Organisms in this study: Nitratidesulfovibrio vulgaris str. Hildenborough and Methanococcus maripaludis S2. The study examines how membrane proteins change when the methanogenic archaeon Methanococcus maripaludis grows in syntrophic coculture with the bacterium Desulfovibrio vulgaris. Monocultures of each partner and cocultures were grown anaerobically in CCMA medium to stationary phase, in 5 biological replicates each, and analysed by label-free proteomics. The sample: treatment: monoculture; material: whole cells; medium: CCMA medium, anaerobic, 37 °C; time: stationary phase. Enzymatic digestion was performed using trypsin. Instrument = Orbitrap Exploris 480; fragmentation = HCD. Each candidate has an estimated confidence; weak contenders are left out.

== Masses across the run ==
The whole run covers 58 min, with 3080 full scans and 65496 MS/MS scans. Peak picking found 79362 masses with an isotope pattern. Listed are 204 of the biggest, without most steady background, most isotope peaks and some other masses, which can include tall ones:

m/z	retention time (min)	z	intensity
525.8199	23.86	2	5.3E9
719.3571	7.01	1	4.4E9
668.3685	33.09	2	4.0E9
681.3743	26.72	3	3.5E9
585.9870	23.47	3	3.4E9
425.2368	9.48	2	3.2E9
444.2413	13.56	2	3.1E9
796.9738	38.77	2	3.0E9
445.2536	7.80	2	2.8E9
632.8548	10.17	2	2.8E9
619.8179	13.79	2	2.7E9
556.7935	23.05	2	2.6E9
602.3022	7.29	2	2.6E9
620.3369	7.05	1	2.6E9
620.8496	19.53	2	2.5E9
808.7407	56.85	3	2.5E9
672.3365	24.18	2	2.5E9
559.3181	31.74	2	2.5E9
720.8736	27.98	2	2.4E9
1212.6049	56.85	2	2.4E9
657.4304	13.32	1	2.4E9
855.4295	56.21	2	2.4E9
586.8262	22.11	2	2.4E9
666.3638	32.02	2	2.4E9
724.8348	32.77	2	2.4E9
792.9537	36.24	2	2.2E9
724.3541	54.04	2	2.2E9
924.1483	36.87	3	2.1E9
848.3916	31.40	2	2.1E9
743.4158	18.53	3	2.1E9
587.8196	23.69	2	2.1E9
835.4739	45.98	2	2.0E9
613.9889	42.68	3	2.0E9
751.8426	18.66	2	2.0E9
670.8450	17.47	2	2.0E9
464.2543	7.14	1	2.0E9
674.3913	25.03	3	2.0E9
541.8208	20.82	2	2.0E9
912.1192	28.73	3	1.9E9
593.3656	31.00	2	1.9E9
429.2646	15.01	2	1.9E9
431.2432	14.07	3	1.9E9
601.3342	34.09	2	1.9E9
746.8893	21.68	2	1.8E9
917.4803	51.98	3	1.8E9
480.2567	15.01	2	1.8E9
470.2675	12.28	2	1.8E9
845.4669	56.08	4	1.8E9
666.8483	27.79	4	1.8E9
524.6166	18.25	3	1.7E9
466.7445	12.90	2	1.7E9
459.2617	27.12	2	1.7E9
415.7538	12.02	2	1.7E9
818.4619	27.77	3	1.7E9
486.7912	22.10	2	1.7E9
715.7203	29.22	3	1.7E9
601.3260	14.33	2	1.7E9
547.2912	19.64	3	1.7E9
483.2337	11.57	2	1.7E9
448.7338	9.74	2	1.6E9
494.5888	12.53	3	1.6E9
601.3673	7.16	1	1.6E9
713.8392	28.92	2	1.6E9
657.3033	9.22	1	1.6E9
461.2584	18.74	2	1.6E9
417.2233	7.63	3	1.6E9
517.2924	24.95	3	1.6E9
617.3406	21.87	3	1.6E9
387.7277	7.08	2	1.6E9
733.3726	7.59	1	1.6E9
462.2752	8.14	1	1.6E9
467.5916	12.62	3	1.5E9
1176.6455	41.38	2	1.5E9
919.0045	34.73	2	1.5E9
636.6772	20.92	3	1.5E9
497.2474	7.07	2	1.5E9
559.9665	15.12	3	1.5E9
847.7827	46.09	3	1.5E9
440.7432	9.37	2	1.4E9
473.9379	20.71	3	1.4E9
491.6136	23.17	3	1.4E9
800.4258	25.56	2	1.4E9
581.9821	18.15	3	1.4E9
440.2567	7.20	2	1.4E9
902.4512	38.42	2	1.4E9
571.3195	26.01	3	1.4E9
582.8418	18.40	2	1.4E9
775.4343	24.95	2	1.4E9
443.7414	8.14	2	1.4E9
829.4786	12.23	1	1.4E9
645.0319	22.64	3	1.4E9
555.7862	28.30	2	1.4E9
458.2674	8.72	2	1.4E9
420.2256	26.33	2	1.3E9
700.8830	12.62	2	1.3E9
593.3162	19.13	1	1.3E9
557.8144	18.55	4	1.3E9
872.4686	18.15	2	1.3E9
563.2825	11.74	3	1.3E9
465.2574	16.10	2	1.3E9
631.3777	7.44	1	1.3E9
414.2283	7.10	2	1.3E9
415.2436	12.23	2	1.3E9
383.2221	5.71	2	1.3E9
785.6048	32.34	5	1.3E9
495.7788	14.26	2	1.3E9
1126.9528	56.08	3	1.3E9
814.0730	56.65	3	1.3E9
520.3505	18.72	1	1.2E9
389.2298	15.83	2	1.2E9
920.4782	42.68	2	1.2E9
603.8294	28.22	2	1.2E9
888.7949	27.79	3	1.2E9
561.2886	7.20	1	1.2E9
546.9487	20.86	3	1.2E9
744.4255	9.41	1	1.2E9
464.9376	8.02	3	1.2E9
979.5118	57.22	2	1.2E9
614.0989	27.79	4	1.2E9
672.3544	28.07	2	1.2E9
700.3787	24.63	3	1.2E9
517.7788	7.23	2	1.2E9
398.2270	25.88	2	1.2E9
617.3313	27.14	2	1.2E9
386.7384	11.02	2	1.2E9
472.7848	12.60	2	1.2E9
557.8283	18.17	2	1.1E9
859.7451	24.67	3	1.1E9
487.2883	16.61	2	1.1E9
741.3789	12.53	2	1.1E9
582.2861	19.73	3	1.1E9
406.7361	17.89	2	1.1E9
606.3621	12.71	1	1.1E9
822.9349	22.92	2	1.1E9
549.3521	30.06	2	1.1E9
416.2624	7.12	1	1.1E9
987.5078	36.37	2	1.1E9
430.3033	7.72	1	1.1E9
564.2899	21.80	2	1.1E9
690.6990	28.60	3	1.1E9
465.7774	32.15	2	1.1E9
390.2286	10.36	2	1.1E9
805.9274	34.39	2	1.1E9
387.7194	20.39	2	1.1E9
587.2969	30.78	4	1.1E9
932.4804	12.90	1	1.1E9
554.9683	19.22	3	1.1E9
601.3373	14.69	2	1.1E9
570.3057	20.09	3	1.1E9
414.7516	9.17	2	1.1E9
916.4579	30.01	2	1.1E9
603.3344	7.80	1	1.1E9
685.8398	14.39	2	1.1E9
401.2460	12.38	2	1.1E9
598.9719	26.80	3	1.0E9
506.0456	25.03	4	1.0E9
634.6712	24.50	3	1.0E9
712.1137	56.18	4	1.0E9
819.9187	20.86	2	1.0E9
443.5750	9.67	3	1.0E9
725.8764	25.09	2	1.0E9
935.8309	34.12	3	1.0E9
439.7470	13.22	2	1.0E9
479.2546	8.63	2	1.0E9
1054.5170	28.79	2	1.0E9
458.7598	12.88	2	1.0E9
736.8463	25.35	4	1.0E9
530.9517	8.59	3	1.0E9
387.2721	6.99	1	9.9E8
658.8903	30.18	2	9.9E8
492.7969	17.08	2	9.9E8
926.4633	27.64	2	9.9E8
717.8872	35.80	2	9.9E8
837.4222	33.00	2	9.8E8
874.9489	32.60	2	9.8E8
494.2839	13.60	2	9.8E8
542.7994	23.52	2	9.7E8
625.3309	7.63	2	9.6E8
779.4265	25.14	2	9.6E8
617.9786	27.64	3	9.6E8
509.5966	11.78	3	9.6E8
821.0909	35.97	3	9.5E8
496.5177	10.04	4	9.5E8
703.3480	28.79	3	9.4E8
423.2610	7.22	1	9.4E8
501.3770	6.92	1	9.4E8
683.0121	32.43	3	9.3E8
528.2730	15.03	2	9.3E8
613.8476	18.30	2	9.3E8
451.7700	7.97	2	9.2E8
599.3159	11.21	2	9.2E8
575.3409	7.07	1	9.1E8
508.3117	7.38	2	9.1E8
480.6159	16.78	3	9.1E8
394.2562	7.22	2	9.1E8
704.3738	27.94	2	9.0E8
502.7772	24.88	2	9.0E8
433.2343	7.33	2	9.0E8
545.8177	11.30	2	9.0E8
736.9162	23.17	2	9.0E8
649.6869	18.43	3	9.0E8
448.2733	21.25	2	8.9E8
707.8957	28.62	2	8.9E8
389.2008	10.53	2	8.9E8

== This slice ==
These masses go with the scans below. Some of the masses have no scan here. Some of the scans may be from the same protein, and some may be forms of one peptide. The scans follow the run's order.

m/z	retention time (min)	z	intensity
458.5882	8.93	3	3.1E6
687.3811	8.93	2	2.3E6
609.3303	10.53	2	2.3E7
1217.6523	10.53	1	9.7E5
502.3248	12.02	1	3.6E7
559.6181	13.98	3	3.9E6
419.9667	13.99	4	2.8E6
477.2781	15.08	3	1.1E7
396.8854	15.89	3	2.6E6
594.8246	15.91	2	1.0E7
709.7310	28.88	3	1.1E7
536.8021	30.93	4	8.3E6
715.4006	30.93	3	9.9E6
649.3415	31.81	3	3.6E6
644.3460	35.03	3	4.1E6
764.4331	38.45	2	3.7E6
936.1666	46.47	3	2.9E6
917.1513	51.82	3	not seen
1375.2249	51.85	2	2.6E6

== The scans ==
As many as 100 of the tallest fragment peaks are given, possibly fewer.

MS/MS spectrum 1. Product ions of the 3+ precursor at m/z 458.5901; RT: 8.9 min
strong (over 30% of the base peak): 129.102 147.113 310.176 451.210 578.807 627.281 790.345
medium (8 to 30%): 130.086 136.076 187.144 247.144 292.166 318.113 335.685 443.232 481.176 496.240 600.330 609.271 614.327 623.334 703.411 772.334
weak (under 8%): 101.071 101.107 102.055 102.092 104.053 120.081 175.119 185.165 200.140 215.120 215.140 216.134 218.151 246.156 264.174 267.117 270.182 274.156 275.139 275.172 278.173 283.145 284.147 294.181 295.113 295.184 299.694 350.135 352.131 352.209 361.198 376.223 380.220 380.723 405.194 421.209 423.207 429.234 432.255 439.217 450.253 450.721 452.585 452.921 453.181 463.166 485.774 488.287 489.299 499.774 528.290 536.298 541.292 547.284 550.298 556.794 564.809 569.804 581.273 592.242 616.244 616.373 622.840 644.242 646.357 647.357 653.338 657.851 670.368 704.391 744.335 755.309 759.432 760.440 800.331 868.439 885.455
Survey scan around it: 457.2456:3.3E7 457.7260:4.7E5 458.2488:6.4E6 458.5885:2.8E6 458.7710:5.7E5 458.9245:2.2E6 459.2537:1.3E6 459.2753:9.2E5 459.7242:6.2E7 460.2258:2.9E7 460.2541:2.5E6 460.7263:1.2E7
Explained peaks:
| m/z | ion |
|---|---|
| 147.113 | y1 +K |
| 218.151 | y2 +A |
| 275.172 | y3 +G |
| 376.223 | y4 +T |
| 489.299 | y5 +I |
| 704.391 | y7 +SQ |
| 278.173 | b4^2 |
| 670.368 | b5 +D |
| 335.685 | b5^2 |
| 885.455 | b7 +SQ |
| 443.232 | b7^2 |
| 499.774 | b8^2 +I |
| 550.298 | b9^2 +T |
| 578.807 | b10^2 +G |
| 614.327 | b11^2 +A |
| 129.102 | y1-H2O |
| 130.086 | y1-NH3 |
| 200.140 | y2-H2O |
| 600.330 | y6-NH3 |
| 653.338 | b5-NH3 |
| 868.439 | b7-NH3 |
| 541.292 | b9-H2O^2 |
| 569.804 | b10-H2O^2 |
| 452.585 | parent-H2O^3 |
| 101.071 | Imm-Q |
| 101.107 | Imm-K |
| 102.055 | Imm-E |
| 452.921 | parent-H2O^3 M+1 |
Candidates, best first:
#1 RRLEDSQITGAK [confident, 99%]
Source protein: LysR family member (MMP0033, Q6M184)

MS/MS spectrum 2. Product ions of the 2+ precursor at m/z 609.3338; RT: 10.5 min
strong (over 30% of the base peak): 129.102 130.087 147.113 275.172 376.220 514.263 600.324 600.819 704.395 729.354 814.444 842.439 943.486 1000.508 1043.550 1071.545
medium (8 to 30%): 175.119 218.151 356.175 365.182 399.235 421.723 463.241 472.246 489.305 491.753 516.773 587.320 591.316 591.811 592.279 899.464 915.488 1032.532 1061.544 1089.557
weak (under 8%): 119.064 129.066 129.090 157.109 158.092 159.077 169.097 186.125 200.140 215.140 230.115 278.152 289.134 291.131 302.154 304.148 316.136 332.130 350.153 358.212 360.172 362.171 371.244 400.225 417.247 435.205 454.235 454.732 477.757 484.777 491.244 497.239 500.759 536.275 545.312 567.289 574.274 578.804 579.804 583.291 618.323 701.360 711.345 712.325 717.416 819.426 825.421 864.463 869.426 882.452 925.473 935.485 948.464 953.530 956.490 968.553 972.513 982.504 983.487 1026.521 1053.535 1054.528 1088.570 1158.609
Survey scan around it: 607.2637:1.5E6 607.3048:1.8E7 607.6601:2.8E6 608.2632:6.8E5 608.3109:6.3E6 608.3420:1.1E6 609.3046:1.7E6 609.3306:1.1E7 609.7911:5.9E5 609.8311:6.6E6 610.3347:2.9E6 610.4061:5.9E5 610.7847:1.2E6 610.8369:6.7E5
Compared with scan 1, the neutral mass is about 156.10 Da lighter. The peaks in common include scan 1's y1, y2, y3, y4, y5 and y7. Shifted by that mass, divided by the ion's charge: scan 1's b5 to 514.263 (b4 here), b7 to 729.354 (b6 here), b7^2 to 365.182 (b6^2 here), b8^2 to 421.723 (b7^2 here), b9^2 to 472.246 (b8^2 here).
Explained peaks:
| m/z | ion |
|---|---|
| 147.113 | y1 +K |
| 218.151 | y2 +A |
| 275.172 | y3 +G |
| 376.220 | y4 +T |
| 489.305 | y5 +I |
| 704.395 | y7 +SQ |
| 819.426 | y8 +D |
| 948.464 | y9 +E |
| 1061.544 | y10 +L |
| 399.235 | b3 +RLE |
| 514.263 | b4 +D |
| 729.354 | b6 +SQ |
| 365.182 | b6^2 |
| 842.439 | b7 +I |
| 421.723 | b7^2 |
| 943.486 | b8 +T |
| 472.246 | b8^2 |
| 1000.508 | b9 +G |
| 500.759 | b9^2 |
| 1071.545 | b10 +A |
| 536.275 | b10^2 |
| 129.102 | y1-H2O |
| 130.087 | y1-NH3 |
| 200.140 | y2-H2O |
| 358.212 | y4-H2O |
| 497.239 | b4-NH3 |
| 711.345 | b6-H2O |
| 712.325 | b6-NH3 |
| 356.175 | b6-H2O^2 |
| 925.473 | b8-H2O |
| 463.241 | b8-H2O^2 |
| 982.504 | b9-H2O |
| 983.487 | b9-NH3 |
| 491.753 | b9-H2O^2 |
| 1053.535 | b10-H2O |
| 371.244 | a3 |
| 701.360 | a6 |
| 814.444 | a7 |
| 915.488 | a8 |
| 972.513 | a9 |
| 1043.550 | a10 |
| 600.324 | parent-H2O^2 |
| 600.819 | parent-NH3^2 |
| 129.066 | internal-GA |
| 159.077 | internal-TG |
| 215.140 | internal-IT |
| 230.115 | internal-TGA |
Candidates, best first:
#1 RLEDSQITGAK [confident, 99%]
Source protein: LysR family member (MMP0033, Q6M184)

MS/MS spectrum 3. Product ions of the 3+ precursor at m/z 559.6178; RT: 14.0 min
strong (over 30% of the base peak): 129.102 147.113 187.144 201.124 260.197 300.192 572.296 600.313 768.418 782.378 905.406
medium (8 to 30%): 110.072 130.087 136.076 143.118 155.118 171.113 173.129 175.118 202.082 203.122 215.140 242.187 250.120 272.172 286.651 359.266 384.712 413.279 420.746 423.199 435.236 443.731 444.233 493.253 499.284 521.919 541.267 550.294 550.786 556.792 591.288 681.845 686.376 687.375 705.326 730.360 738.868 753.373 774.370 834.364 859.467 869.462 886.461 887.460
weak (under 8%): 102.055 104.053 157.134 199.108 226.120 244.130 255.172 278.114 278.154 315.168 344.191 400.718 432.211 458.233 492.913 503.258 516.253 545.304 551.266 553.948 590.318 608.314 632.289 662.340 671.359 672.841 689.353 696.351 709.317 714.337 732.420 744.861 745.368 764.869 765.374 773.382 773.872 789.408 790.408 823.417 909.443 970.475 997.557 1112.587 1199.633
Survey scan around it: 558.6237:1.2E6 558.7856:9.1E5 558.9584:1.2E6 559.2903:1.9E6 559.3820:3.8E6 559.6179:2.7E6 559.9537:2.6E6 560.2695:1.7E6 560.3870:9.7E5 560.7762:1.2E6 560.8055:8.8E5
Explained peaks:
| m/z | ion |
|---|---|
| 175.118 | y1 +R |
| 272.172 | y2 +P |
| 435.236 | y3 +Y |
| 572.296 | y4 +H |
| 286.651 | y4^2 |
| 671.359 | y5 +V |
| 768.418 | y6 +P |
| 384.712 | y6^2 |
| 869.462 | y7 +T |
| 997.557 | y8 +K |
| 499.284 | y8^2 |
| 1112.587 | y9 +D |
| 556.792 | y9^2 |
| 600.313 | y10^2 +S |
| 681.845 | y11^2 +Y |
| 738.868 | y12^2 +N |
| 492.913 | y12^3 |
| 782.378 | y13^2 +S |
| 201.124 | b2 +LS |
| 315.168 | b3 +N |
| 909.443 | b8 |
| 672.841 | y11-H2O^2 |
| 730.360 | y12-NH3^2 |
| 773.382 | y13-H2O^2 |
| 773.872 | y13-NH3^2 |
| 173.129 | a2 |
| 553.948 | parent-NH3^3 |
| 432.211 | internal-SDKT |
| 110.072 | Imm-H |
| 136.076 | Imm-Y |
| 774.370 | y13-NH3^2 M+1 |
Candidates, best first:
#1 LSNYSDKTPVHYPR [confident, 99%]
Source protein: LysR family member (MMP0033, Q6M184)

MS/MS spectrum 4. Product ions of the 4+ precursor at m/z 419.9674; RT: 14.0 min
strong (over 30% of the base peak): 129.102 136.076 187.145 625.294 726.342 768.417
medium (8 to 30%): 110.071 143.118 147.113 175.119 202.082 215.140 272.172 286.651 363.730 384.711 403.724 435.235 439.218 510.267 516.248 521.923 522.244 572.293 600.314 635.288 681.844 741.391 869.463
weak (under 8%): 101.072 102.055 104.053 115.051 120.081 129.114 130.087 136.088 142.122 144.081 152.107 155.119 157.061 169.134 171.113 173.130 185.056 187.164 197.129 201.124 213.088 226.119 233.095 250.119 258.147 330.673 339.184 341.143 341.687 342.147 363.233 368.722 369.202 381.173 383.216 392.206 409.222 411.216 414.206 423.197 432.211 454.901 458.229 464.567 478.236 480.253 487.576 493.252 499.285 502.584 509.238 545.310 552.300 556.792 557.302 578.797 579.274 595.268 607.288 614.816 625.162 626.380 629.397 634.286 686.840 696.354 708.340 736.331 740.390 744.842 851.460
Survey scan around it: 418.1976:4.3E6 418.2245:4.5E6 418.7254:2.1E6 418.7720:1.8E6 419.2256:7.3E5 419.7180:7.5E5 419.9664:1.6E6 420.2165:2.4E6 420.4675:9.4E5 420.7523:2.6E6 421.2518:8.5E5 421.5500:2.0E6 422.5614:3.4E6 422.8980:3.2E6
The same neutral mass as scan 3, at another charge and at about the same time. Recurring here: that scan's y4^2, y6, y6^2, y7, y8^2, y9^2, y10^2 and y11^2.
Explained peaks:
| m/z | ion |
|---|---|
| 175.119 | y1 +R |
| 272.172 | y2 +P |
| 435.235 | y3 +Y |
| 572.293 | y4 +H |
| 286.651 | y4^2 |
| 768.417 | y6 +PV |
| 384.711 | y6^2 |
| 869.463 | y7 +T |
| 499.285 | y8^2 +K |
| 556.792 | y9^2 +D |
| 600.314 | y10^2 +S |
| 681.844 | y11^2 +Y |
| 454.901 | y11^3 |
| 521.923 | y13^3 +SN |
| 201.124 | b2 +LS |
| 851.460 | y7-H2O |
| 173.130 | a2 |
| 432.211 | internal-SDKT |
| 110.071 | Imm-H |
| 129.114 | Imm-R |
| 136.076 | Imm-Y |
Candidates, best first:
#1 LSNYSDKTPVHYPR [confident, 99%]
Source protein: LysR family member (MMP0033, Q6M184)

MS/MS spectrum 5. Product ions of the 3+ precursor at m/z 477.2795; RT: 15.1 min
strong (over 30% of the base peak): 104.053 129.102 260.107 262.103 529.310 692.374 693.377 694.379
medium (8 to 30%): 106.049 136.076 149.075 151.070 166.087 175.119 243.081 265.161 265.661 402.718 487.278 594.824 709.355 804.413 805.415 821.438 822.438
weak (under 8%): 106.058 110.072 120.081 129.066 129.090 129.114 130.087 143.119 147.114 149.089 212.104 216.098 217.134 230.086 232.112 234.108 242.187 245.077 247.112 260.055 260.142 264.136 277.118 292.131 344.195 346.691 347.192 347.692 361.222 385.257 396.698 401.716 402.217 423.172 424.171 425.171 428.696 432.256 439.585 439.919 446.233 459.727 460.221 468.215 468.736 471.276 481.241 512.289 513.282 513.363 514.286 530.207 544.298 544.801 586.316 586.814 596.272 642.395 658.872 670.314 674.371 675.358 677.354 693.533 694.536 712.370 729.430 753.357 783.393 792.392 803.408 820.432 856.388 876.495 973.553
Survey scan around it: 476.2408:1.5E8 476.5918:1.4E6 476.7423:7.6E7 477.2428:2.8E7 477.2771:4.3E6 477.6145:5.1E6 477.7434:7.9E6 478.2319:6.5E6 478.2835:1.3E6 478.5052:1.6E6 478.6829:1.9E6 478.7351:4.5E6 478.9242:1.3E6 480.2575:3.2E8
Explained peaks:
| m/z | ion |
|---|---|
| 175.119 | y1 +R |
| 385.257 | y3 +PI |
| 642.395 | y5 +EK |
| 729.430 | y6 +S |
| 876.495 | y7 +F |
| 973.553 | y8 +P |
| 487.278 | y8^2 |
| 544.298 | y9^2 +N |
| 594.824 | y10^2 +T |
| 658.872 | y11^2 +K |
| 439.585 | y11^3 |
| 242.187 | b2 +LK |
| 586.316 | y10-NH3^2 |
| 514.286 | b9-H2O^2 |
| 471.276 | parent-H2O^3 |
| 120.081 | Imm-F |
| 129.114 | Imm-R |
| 439.919 | y11^3 M+1 |
| 544.801 | y9^2 M+1 |
| 586.814 | y10-NH3^2 M+1 |
Candidates, best first:
#1 LKTNPFSEKPIR [probable, 90%]
Source protein: LysR family member (MMP0033, Q6M184)
Probably mixed in: MQYPASVR (2+), giving b2 260.107, y3 361.222, b3 423.172, y4 432.256, y5 529.310, y6 692.374, y7 820.432

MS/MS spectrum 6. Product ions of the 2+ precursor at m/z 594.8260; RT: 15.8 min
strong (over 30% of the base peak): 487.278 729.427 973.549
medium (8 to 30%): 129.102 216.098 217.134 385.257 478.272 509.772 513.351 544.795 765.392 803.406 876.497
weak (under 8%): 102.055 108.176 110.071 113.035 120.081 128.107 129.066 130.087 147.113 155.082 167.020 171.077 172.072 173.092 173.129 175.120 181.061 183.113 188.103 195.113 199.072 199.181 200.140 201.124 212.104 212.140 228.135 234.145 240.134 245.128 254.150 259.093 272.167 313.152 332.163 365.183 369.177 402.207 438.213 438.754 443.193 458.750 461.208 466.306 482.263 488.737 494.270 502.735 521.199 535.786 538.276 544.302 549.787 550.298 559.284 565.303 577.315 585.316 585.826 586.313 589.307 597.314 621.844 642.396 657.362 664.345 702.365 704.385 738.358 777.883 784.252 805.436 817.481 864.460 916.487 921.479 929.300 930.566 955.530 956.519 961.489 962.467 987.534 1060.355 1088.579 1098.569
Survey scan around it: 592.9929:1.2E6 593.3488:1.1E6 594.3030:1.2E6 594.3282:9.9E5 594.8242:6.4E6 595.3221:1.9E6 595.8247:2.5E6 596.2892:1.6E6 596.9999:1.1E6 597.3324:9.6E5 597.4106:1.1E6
Against scan 5, this peptide measures about 241.18 Da lighter. Recurring here: that scan's y1, y3, y5, y6, y7, y8, y8^2 and y9^2.
Explained peaks:
| m/z | ion |
|---|---|
| 175.120 | y1 +R |
| 385.257 | y3 +PI |
| 513.351 | y4 +K |
| 642.396 | y5 +E |
| 729.427 | y6 +S |
| 876.497 | y7 +F |
| 438.754 | y7^2 |
| 973.549 | y8 +P |
| 487.278 | y8^2 |
| 544.302 | y9^2 +N |
| 216.098 | b2 +TN |
| 313.152 | b3 +P |
| 956.519 | y8-NH3 |
| 478.272 | y8-H2O^2 |
| 535.786 | y9-NH3^2 |
| 199.072 | b2-NH3 |
| 443.193 | b4-NH3 |
| 188.103 | a2 |
| 586.313 | parent-NH3^2 |
| 212.104 | internal-NP |
| 217.134 | internal-PF-CO |
| 245.128 | internal-PF |
| 332.163 | internal-PFS |
| 102.055 | Imm-E |
| 120.081 | Imm-F |
Candidates, best first:
#1 TNPFSEKPIR [confident, 99%]
Source protein: LysR family member (MMP0033, Q6M184)

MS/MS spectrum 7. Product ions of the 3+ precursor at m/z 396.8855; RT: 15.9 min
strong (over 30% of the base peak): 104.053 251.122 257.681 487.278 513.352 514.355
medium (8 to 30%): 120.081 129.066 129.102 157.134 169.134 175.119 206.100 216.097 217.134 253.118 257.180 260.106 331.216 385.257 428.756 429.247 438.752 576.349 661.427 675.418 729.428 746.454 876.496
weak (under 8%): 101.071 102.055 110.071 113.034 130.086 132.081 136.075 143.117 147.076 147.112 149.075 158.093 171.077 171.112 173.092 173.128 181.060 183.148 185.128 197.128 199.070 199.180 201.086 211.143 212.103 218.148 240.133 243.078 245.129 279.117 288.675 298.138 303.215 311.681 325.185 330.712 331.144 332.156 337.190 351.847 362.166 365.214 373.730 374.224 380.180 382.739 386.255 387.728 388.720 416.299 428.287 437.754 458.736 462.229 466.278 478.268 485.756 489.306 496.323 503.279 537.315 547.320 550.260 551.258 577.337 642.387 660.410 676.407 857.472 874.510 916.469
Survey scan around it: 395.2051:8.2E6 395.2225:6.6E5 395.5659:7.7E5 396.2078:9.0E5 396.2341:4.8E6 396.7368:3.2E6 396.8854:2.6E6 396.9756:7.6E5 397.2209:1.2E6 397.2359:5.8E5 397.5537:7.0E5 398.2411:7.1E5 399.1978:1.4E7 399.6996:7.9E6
Same neutral mass as scan 6, in a different charge state and at about the same time. Recurring here: that scan's b2, y1, y3, y4, y6, y7, y7^2 and y8^2.
Explained peaks:
| m/z | ion |
|---|---|
| 175.119 | y1 +R |
| 385.257 | y3 +PI |
| 513.352 | y4 +K |
| 257.180 | y4^2 |
| 729.428 | y6 +SE |
| 365.214 | y6^2 |
| 876.496 | y7 +F |
| 438.752 | y7^2 |
| 487.278 | y8^2 +P |
| 216.097 | b2 +TN |
| 158.093 | y1-NH3 |
| 496.323 | y4-NH3 |
| 478.268 | y8-H2O^2 |
| 199.070 | b2-NH3 |
| 102.055 | Imm-E |
| 120.081 | Imm-F |
Candidates, best first:
#1 TNPFSEKPIR [confident, 99%]
Source protein: LysR family member (MMP0033, Q6M184)
Probably mixed in: ALMQAVSSVKR (3+), giving b2 185.128, y2 303.215, y5 576.349, y6 675.418, y7 746.454, y8 874.510

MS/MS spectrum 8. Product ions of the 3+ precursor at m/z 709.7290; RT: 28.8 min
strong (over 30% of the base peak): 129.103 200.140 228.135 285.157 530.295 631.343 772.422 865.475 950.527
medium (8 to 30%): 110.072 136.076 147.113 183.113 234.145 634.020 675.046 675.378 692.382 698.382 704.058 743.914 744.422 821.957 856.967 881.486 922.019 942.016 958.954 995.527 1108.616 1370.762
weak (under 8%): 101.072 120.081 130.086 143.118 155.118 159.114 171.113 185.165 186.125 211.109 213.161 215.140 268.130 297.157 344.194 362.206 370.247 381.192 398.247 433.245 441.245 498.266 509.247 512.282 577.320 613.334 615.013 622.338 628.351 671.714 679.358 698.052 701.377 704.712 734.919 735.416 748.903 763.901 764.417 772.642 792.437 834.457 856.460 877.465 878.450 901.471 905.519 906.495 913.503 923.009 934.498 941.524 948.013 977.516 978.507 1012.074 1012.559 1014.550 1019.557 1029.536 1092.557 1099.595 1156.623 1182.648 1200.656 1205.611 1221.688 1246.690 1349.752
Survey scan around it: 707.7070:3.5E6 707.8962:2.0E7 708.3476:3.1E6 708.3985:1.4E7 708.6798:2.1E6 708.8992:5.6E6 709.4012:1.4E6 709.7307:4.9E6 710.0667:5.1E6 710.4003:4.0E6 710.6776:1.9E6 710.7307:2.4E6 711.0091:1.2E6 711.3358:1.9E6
Explained peaks:
| m/z | ion |
|---|---|
| 147.113 | y1 +K |
| 234.145 | y2 +S |
| 362.206 | y3 +Q |
| 433.245 | y4 +A |
| 530.295 | y5 +P |
| 631.343 | y6 +T |
| 744.422 | y7 +L |
| 881.486 | y8 +H |
| 441.245 | y8^2 |
| 995.527 | y9 +N |
| 498.266 | y9^2 |
| 1108.616 | y10 +L |
| 1221.688 | y11 +I |
| 1349.752 | y12 +Q |
| 675.378 | y12^2 |
| 743.914 | y13^2 +H |
| 772.422 | y14^2 +G |
| 821.957 | y15^2 +V |
| 865.475 | y16^2 +S |
| 922.019 | y17^2 +I |
| 615.013 | y17^3 |
| 950.527 | y18^2 +G |
| 634.020 | y18^3 |
| 671.714 | y19^3 +L |
| 228.135 | b2 +NL |
| 285.157 | b3 +G |
| 398.247 | b4 +I |
| 906.495 | b9 |
| 1019.557 | b10 +I |
| 1246.690 | b12 +LN |
| 692.382 | b13^2 +H |
| 129.103 | y1-H2O |
| 130.086 | y1-NH3 |
| 344.194 | y3-H2O |
| 512.282 | y5-H2O |
| 613.334 | y6-H2O |
| 977.516 | y9-H2O |
| 978.507 | y9-NH3 |
| 763.901 | y14-NH3^2 |
| 856.460 | y16-H2O^2 |
| 856.967 | y16-NH3^2 |
| 913.503 | y17-NH3^2 |
| 941.524 | y18-H2O^2 |
| 942.016 | y18-NH3^2 |
| 211.109 | b2-NH3 |
| 268.130 | b3-NH3 |
| 200.140 | a2 |
| 370.247 | a4 |
| 704.058 | parent-NH3^3 |
| 143.118 | internal-LG-CO |
| 171.113 | internal-LG |
| 215.140 | internal-LT |
| 297.157 | internal-PAQ |
| 381.192 | internal-SVGH |
| 101.072 | Imm-Q |
| 110.072 | Imm-H |
Candidates, best first:
#1 NLGISVGHQILNHLTPAQSK [confident, 99%]
Source protein: LysR family member (MMP0033, Q6M184)

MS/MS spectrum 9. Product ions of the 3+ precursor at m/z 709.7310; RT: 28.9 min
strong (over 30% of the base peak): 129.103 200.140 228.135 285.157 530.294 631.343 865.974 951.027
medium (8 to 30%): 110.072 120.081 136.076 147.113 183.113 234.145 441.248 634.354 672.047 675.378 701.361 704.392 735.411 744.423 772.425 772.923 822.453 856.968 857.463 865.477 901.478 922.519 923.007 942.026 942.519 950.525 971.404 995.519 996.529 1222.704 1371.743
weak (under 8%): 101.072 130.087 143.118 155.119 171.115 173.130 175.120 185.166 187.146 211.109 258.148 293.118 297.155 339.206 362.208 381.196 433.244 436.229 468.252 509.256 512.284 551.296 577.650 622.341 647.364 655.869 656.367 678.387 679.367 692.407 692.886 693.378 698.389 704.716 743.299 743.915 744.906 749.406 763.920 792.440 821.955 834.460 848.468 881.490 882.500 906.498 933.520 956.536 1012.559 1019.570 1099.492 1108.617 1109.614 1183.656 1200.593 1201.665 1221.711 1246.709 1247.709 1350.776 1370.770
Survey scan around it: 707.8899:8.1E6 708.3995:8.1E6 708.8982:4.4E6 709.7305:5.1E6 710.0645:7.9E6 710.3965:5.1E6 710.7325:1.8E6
The same precursor as scan 8 and at about the same time. Shared peaks include scan 8's y10, y11, y12^2, y13^2, y14^2, y15^2, y16^2 and y18^2.
Explained peaks:
| m/z | ion |
|---|---|
| 147.113 | y1 +K |
| 234.145 | y2 +S |
| 362.208 | y3 +Q |
| 433.244 | y4 +A |
| 530.294 | y5 +P |
| 631.343 | y6 +T |
| 744.423 | y7 +L |
| 881.490 | y8 +H |
| 441.248 | y8^2 |
| 995.519 | y9 +N |
| 1108.617 | y10 +L |
| 1221.711 | y11 +I |
| 675.378 | y12^2 +Q |
| 743.915 | y13^2 +H |
| 772.425 | y14^2 +G |
| 821.955 | y15^2 +V |
| 865.477 | y16^2 +S |
| 950.525 | y18^2 +GI |
| 228.135 | b2 +NL |
| 285.157 | b3 +G |
| 1019.570 | b10 |
| 1246.709 | b12 +LN |
| 129.103 | y1-H2O |
| 130.087 | y1-NH3 |
| 512.284 | y5-H2O |
| 735.411 | y13-NH3^2 |
| 763.920 | y14-NH3^2 |
| 856.968 | y16-NH3^2 |
| 942.026 | y18-NH3^2 |
| 211.109 | b2-NH3 |
| 468.252 | b5-NH3 |
| 381.196 | b8-NH3^2 |
| 200.140 | a2 |
| 143.118 | internal-LG-CO |
| 171.115 | internal-LG |
| 258.148 | internal-GIS |
| 297.155 | internal-PAQ |
| 101.072 | Imm-Q |
| 110.072 | Imm-H |
| 857.463 | y16-NH3^2 M+1 |
| 882.500 | y8 M+1 |
| 996.529 | y9 M+1 |
| 1109.614 | y10 M+1 |
| 1247.709 | b12 M+1 |
Candidates, best first:
#1 NLGISVGHQILNHLTPAQSK [confident, 99%]
Source protein: LysR family member (MMP0033, Q6M184)

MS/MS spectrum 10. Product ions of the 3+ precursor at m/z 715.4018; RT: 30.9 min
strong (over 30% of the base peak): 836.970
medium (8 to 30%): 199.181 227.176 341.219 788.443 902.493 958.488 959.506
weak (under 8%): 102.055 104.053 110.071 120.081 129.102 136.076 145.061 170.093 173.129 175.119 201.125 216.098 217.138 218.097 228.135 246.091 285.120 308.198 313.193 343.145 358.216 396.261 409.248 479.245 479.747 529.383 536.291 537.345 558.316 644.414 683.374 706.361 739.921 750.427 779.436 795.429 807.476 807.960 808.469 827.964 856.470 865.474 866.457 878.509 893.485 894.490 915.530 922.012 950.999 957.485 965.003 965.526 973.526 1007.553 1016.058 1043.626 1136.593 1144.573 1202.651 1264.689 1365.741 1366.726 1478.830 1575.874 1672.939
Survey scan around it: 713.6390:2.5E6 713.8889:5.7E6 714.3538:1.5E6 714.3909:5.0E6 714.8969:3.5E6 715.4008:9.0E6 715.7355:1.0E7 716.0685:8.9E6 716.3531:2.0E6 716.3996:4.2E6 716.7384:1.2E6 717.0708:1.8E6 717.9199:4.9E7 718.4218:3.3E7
Explained peaks:
| m/z | ion |
|---|---|
| 175.119 | y1 +R |
| 529.383 | y4 +LIK |
| 644.414 | y5 +D |
| 807.476 | y6 +Y |
| 878.509 | y7 +A |
| 1007.553 | y8 +E |
| 1136.593 | y9 +E |
| 1264.689 | y10 +K |
| 1365.741 | y11 +T |
| 683.374 | y11^2 |
| 1478.830 | y12 +L |
| 739.921 | y12^2 |
| 1575.874 | y13 +P |
| 788.443 | y13^2 |
| 1672.939 | y14 +P |
| 836.970 | y14^2 |
| 902.493 | y15^2 +M |
| 959.506 | y16^2 +N |
| 1016.058 | y17^2 +I |
| 227.176 | b2 +II |
| 341.219 | b3 +N |
| 779.436 | b7 |
| 827.964 | y14-H2O^2 |
| 893.485 | y15-H2O^2 |
| 950.999 | y16-NH3^2 |
| 199.181 | a2 |
| 218.097 | internal-NM-CO |
| 228.135 | internal-IN |
| 246.091 | internal-NM |
| 308.198 | internal-PPL |
| 343.145 | internal-NMP |
| 409.248 | internal-PPLT |
| 537.345 | internal-PPLTK |
| 102.055 | Imm-E |
| 104.053 | Imm-M |
| 136.076 | Imm-Y |
Candidates, best first:
#1 IINMPPLTKEEAYDLIKR [confident, 99%]
Source protein: LysR family member (MMP0033, Q6M184)

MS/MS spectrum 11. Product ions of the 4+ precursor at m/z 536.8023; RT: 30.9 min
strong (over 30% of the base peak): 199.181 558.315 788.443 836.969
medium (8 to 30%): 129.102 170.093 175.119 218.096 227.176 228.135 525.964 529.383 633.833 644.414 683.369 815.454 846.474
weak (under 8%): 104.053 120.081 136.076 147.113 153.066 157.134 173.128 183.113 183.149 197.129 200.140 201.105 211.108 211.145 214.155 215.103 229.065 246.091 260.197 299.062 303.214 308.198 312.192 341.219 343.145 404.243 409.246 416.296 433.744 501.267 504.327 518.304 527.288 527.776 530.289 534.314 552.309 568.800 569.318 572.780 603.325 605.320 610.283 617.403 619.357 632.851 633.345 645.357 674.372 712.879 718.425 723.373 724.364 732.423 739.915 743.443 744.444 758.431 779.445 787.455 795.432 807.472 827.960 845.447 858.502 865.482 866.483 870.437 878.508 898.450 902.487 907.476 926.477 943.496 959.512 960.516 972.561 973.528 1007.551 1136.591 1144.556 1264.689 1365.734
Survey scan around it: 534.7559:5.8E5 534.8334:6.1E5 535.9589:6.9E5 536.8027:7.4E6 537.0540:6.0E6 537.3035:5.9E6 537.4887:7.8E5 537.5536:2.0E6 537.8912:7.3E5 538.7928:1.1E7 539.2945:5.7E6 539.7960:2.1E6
Same neutral mass as scan 10, at another charge and at about the same time. Shared peaks include that scan's y10, y11, y11^2, y12^2, y13^2, y14^2, y15^2 and y16^2.
Explained peaks:
| m/z | ion |
|---|---|
| 175.119 | y1 +R |
| 303.214 | y2 +K |
| 416.296 | y3 +I |
| 529.383 | y4 +L |
| 644.414 | y5 +D |
| 807.472 | y6 +Y |
| 404.243 | y6^2 |
| 878.508 | y7 +A |
| 1007.551 | y8 +E |
| 1136.591 | y9 +E |
| 568.800 | y9^2 |
| 1264.689 | y10 +K |
| 632.851 | y10^2 |
| 1365.734 | y11 +T |
| 683.369 | y11^2 |
| 739.915 | y12^2 +L |
| 788.443 | y13^2 +P |
| 525.964 | y13^3 |
| 836.969 | y14^2 +P |
| 558.315 | y14^3 |
| 902.487 | y15^2 +M |
| 959.512 | y16^2 +N |
| 227.176 | b2 +II |
| 341.219 | b3 +N |
| 569.318 | b5 +MP |
| 779.445 | b7 +PL |
| 633.833 | b11^2 |
| 200.140 | y3-NH3^2 |
| 674.372 | y11-H2O^2 |
| 827.960 | y14-H2O^2 |
| 199.181 | a2 |
| 183.149 | internal-PL-CO |
| 211.145 | internal-PL |
| 218.096 | internal-NM-CO |
| 228.135 | internal-IN |
| 246.091 | internal-NM |
| 308.198 | internal-PPL |
| 312.192 | internal-PLT |
| 343.145 | internal-NMP |
| 409.246 | internal-PPLT |
| 104.053 | Imm-M |
| 136.076 | Imm-Y |
Candidates, best first:
#1 IINMPPLTKEEAYDLIKR [confident, 99%]
Source protein: LysR family member (MMP0033, Q6M184)

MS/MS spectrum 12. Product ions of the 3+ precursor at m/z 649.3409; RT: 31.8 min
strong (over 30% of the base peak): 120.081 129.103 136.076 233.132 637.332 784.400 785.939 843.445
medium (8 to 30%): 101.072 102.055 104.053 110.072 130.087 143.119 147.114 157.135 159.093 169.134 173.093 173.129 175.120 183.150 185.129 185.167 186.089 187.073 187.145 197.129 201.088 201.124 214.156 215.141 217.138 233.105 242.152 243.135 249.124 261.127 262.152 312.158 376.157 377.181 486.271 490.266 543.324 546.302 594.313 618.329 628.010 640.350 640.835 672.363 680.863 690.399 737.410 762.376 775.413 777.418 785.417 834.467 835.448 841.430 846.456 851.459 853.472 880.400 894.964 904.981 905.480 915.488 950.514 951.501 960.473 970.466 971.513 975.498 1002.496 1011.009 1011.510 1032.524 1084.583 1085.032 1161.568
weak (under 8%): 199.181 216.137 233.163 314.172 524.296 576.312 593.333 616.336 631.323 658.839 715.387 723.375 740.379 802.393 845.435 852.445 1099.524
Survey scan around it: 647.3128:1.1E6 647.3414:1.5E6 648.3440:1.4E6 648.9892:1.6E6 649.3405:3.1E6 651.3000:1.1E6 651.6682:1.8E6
Explained peaks:
| m/z | ion |
|---|---|
| 147.114 | y1 +K |
| 834.467 | y8 |
| 971.513 | y9 +H |
| 486.271 | y9^2 |
| 616.336 | y11^2 +FI |
| 680.863 | y12^2 +E |
| 737.410 | y13^2 +I |
| 785.939 | y14^2 +P |
| 524.296 | y14^3 |
| 843.445 | y15^2 +D |
| 261.127 | b2 +M(ox)L |
| 376.157 | b3 +D |
| 975.498 | b8 |
| 129.103 | y1-H2O |
| 130.087 | y1-NH3 |
| 672.363 | y12-NH3^2 |
| 777.418 | y14-NH3^2 |
| 197.129 | b2-CH4SO |
| 312.158 | b3-CH4SO |
| 233.132 | a2 |
| 628.010 | parent-CH4SO^3 |
| 102.055 | Imm-E |
| 104.053 | Imm-M |
| 110.072 | Imm-H |
| 120.081 | Imm-F |
Candidates, best first:
#1 M(ox)LDPIEFIHNASSISKK [confident, 99%]
Source protein: LysR family member (MMP0033, Q6M184)

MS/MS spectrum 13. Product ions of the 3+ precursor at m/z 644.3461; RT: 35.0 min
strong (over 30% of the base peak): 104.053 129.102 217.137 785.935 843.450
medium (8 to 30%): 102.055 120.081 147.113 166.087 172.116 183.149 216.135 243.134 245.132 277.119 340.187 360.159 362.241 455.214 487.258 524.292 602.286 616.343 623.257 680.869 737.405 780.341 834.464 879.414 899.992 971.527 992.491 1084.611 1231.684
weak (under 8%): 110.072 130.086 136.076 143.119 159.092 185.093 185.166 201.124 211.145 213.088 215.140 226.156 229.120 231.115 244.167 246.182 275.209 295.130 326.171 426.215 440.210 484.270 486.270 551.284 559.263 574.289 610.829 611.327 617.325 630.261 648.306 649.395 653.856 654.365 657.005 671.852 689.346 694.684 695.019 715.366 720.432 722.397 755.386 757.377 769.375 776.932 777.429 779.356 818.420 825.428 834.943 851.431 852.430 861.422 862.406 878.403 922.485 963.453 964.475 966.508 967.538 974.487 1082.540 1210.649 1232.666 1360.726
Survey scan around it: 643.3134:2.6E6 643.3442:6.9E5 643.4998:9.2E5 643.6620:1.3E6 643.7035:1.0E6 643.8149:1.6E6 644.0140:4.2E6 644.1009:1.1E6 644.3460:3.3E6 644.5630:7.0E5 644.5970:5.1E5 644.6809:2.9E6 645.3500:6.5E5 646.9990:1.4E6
Explained peaks:
| m/z | ion |
|---|---|
| 147.113 | y1 +K |
| 275.209 | y2 +K |
| 362.241 | y3 +S |
| 649.395 | y6 +SSI |
| 720.432 | y7 +A |
| 834.464 | y8 +N |
| 971.527 | y9 +H |
| 486.270 | y9^2 |
| 1084.611 | y10 +I |
| 1231.684 | y11 +F |
| 616.343 | y11^2 |
| 1360.726 | y12 +E |
| 680.869 | y12^2 |
| 737.405 | y13^2 +I |
| 785.935 | y14^2 +P |
| 524.292 | y14^3 |
| 843.450 | y15^2 +D |
| 899.992 | y16^2 +L |
| 245.132 | b2 +ML |
| 360.159 | b3 +D |
| 129.102 | y1-H2O |
| 130.086 | y1-NH3 |
| 671.852 | y12-H2O^2 |
| 776.932 | y14-H2O^2 |
| 777.429 | y14-NH3^2 |
| 834.943 | y15-NH3^2 |
| 217.137 | a2 |
| 183.149 | internal-PI-CO |
| 185.093 | internal-DP-CO |
| 201.124 | internal-SI |
| 211.145 | internal-PI |
| 213.088 | internal-DP |
| 215.140 | internal-IE-CO |
| 216.135 | internal-SK |
| 229.120 | internal-LD |
| 243.134 | internal-IE |
| 277.119 | internal-EF |
| 326.171 | internal-LDP |
| 340.187 | internal-PIE |
| 455.214 | internal-DPIE |
| 487.258 | internal-PIEF |
| 102.055 | Imm-E |
| 104.053 | Imm-M |
| 110.072 | Imm-H |
| 120.081 | Imm-F |
Candidates, best first:
#1 MLDPIEFIHNASSISKK isolated at M+1 [confident, 99%]
Source protein: LysR family member (MMP0033, Q6M184)

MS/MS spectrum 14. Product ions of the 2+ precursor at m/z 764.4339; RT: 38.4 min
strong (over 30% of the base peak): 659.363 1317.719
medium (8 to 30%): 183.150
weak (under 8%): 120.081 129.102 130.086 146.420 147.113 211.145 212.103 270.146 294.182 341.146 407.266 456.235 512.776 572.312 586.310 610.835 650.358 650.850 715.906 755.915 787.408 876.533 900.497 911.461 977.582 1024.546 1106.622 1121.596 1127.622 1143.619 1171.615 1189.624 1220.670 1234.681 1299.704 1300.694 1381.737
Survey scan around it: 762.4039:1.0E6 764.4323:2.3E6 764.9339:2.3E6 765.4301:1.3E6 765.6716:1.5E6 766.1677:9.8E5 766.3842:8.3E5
Explained peaks:
| m/z | ion |
|---|---|
| 787.408 | y6 |
| 900.497 | y7 +L |
| 1127.622 | y9 +NI |
| 270.146 | b3-H2O |
| 1121.596 | b10-NH3 |
| 755.915 | parent-NH3^2 |
Candidates, best first:
#1 SSILNILYYASKR [likely, 80%]
Source protein: LysR family member (MMP0033, Q6M184), if the peptide is right

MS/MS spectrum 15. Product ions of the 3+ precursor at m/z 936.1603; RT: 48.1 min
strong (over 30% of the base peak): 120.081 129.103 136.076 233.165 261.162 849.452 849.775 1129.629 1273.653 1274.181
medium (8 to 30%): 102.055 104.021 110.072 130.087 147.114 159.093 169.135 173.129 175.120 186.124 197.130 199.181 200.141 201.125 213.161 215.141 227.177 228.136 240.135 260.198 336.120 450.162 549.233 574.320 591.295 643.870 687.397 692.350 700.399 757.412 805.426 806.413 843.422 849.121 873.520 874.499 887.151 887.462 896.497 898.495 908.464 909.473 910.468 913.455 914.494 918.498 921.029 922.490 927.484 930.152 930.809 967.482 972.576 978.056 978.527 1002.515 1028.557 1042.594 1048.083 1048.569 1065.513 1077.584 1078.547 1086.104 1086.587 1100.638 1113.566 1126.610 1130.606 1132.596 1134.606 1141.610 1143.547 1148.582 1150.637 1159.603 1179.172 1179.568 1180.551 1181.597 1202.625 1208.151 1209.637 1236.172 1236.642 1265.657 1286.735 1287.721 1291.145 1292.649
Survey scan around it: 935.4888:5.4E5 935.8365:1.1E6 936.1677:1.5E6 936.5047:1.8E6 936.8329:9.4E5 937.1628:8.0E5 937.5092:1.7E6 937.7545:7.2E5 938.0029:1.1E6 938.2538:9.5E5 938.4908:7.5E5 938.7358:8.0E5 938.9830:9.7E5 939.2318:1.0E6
Explained peaks:
| m/z | ion |
|---|---|
| 591.295 | y5 |
| 692.350 | y6 +T |
| 805.426 | y7 +I |
| 918.498 | y8 +L |
| 1132.596 | y10 +DV |
| 687.397 | y12^2 +LK |
| 1048.083 | y18^2 |
| 1129.629 | y19^2 +Y |
| 1236.172 | y21^2 +NV |
| 336.120 | b3 +DGY |
| 450.162 | b4 +N |
| 549.233 | b5 +V |
| 201.125 | y2-H2O |
| 930.152 | parent-H2O^3 |
| 102.055 | Imm-E |
| 136.076 | Imm-Y |
Candidates, best first:
#1 DGYNVYYTLSKELKDVLITKEDIS [probable, 90%]
Source protein: LysR family member (MMP0033, Q6M184)

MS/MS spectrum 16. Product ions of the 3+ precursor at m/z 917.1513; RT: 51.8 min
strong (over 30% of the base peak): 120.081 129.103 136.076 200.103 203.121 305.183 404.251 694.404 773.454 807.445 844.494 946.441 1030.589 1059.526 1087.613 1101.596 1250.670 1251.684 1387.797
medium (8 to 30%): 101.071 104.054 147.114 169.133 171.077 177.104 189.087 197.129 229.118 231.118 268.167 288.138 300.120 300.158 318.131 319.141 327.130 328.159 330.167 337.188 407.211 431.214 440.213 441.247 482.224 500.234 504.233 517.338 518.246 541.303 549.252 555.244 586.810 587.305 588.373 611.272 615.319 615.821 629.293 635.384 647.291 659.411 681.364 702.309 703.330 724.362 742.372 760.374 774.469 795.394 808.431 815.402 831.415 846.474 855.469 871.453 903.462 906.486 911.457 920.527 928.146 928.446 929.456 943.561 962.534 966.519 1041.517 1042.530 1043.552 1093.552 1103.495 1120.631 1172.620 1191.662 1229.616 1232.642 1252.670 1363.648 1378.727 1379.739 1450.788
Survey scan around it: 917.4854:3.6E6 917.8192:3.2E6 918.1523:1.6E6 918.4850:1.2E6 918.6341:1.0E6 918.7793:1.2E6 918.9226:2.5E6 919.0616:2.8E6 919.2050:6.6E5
Explained peaks:
| m/z | ion |
|---|---|
| 147.114 | y1 +K |
| 305.183 | y3 +GT |
| 404.251 | y4 +V |
| 517.338 | y5 +I |
| 588.373 | y6 +A |
| 659.411 | y7 +A |
| 773.454 | y8 +N |
| 844.494 | y9 +A |
| 943.561 | y10 +V |
| 1030.589 | y11 +S |
| 1087.613 | y12 +G |
| 1250.670 | y13 +Y |
| 1378.727 | y14 +Q |
| 189.087 | b2 +TS |
| 318.131 | b3 +E |
| 431.214 | b4 +L |
| 518.246 | b5 +S |
| 647.291 | b6 +E |
| 760.374 | b7 +I |
| 831.415 | b8 +A |
| 946.441 | b9 +D |
| 1059.526 | b10 +I |
| 129.103 | y1-H2O |
| 681.364 | y14-NH3^2 |
| 171.077 | b2-H2O |
| 300.120 | b3-H2O |
| 500.234 | b5-H2O |
| 1041.517 | b10-H2O |
| 200.103 | internal-AQ |
| 229.118 | internal-DI |
| 300.158 | internal-IAD |
| 330.167 | internal-SEL |
| 101.071 | Imm-Q |
| 136.076 | Imm-Y |
| 1251.684 | y13 M+1 |
| 1379.739 | y14 M+1 |
Candidates, best first:
#1 TSELSEIADILGAAQYGSVANAAIVGTK [confident, 99%]
Source protein: LysR family member (MMP0033, Q6M184)
Probably mixed in: MVGFNPDNIDFIPVASLLGDNVFKK (3+), giving b2 231.118, b3 288.138, b5 549.252, y8 920.527, b12 1363.648, y13 1387.797

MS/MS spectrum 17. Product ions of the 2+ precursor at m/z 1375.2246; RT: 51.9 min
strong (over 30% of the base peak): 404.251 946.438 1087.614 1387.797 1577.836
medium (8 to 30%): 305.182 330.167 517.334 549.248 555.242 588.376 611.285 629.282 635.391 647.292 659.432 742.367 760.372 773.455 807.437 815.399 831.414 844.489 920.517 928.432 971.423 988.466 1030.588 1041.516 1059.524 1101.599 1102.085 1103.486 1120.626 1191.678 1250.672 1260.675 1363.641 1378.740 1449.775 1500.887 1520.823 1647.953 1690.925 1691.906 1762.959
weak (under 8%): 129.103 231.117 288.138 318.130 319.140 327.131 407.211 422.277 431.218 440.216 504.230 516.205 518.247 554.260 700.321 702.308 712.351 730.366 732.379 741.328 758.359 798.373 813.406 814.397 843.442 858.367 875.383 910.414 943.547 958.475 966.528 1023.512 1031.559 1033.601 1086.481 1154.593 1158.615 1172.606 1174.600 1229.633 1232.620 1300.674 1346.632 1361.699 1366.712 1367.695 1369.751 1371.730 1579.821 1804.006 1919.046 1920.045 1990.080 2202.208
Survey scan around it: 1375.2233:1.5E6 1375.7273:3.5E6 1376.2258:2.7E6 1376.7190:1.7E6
Same neutral mass as scan 16, in a different charge state and at about the same time. Recurring here: scan 16's y6, y8, y9, y10, y11, y12, y13 and y14.
Explained peaks:
| m/z | ion |
|---|---|
| 305.182 | y3 +GTK |
| 404.251 | y4 +V |
| 517.334 | y5 +I |
| 588.376 | y6 +A |
| 773.455 | y8 +NA |
| 844.489 | y9 +A |
| 943.547 | y10 +V |
| 1030.588 | y11 +S |
| 1087.614 | y12 +G |
| 1250.672 | y13 +Y |
| 1378.740 | y14 +Q |
| 1449.775 | y15 +A |
| 1520.823 | y16 +A |
| 1577.836 | y17 +G |
| 1690.925 | y18 +L |
| 1804.006 | y19 +I |
| 1919.046 | y20 +D |
| 1990.080 | y21 +A |
| 318.130 | b3 +TSE |
| 431.218 | b4 +L |
| 518.247 | b5 +S |
| 647.292 | b6 +E |
| 760.372 | b7 +I |
| 831.414 | b8 +A |
| 946.438 | b9 +D |
| 1059.524 | b10 +I |
| 1172.606 | b11 +L |
| 1229.633 | b12 +G |
| 1300.674 | b13 +A |
| 129.103 | y1-H2O |
| 1361.699 | y14-NH3 |
| 629.282 | b6-H2O |
| 742.367 | b7-H2O |
| 813.406 | b8-H2O |
| 928.432 | b9-H2O |
| 1041.516 | b10-H2O |
| 1154.593 | b11-H2O |
| 732.379 | a7 |
| 1366.712 | parent-NH3^2 |
| 330.167 | internal-SEL |
| 1920.045 | y20 M+1 |
Candidates, best first:
#1 TSELSEIADILGAAQYGSVANAAIVGTK [confident, 99%]
Source protein: LysR family member (MMP0033, Q6M184)
Probably mixed in: MVGFNPDNIDFIPVASLLGDNVFKK (2+), giving b2 231.117, b3 288.138, y3 422.277, b5 549.248, y5 635.391, y7 807.437, b9 988.466, b10 1103.486, y11 1191.678, b12 1363.641, y13 1387.797, y14 1500.887, y15 1647.953

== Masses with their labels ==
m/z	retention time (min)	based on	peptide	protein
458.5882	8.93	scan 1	RRLEDSQITGAK	LysR family member (Q6M184)
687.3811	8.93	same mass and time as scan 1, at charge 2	RRLEDSQITGAK	LysR family member (Q6M184)
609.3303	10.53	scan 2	RLEDSQITGAK	LysR family member (Q6M184)
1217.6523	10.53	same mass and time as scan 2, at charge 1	RLEDSQITGAK	LysR family member (Q6M184)
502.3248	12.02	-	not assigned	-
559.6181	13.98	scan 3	LSNYSDKTPVHYPR	LysR family member (Q6M184)
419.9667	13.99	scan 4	LSNYSDKTPVHYPR	LysR family member (Q6M184)
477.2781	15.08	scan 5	LKTNPFSEKPIR	LysR family member (Q6M184)
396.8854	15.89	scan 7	TNPFSEKPIR	LysR family member (Q6M184)
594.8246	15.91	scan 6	TNPFSEKPIR	LysR family member (Q6M184)
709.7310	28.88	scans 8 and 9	NLGISVGHQILNHLTPAQSK	LysR family member (Q6M184)
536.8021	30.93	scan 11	IINMPPLTKEEAYDLIKR	LysR family member (Q6M184)
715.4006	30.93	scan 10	IINMPPLTKEEAYDLIKR	LysR family member (Q6M184)
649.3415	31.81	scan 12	M(ox)LDPIEFIHNASSISKK	LysR family member (Q6M184)
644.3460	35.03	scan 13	MLDPIEFIHNASSISKK isolated at M+1	LysR family member (Q6M184)
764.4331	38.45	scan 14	SSILNILYYASKR (uncertain)	LysR family member (Q6M184), if the peptide is right
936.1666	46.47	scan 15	DGYNVYYTLSKELKDVLITKEDIS	LysR family member (Q6M184)
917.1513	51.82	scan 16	TSELSEIADILGAAQYGSVANAAIVGTK	LysR family member (Q6M184)
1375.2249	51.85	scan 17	TSELSEIADILGAAQYGSVANAAIVGTK	LysR family member (Q6M184)

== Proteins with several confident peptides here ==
- Scans 1, 2, 3, 4, 5, 6, 7, 8, 9, 10, 11, 12, 13, 15, 16 and 17: 10 peptides of LysR family member (MMP0033, Q6M184). These scans cover residues 1-17, 24-35, 45-72, 145-158, 238-266, 320-339 and 385-408 of its 408 residues. Scan 14 may belong here too.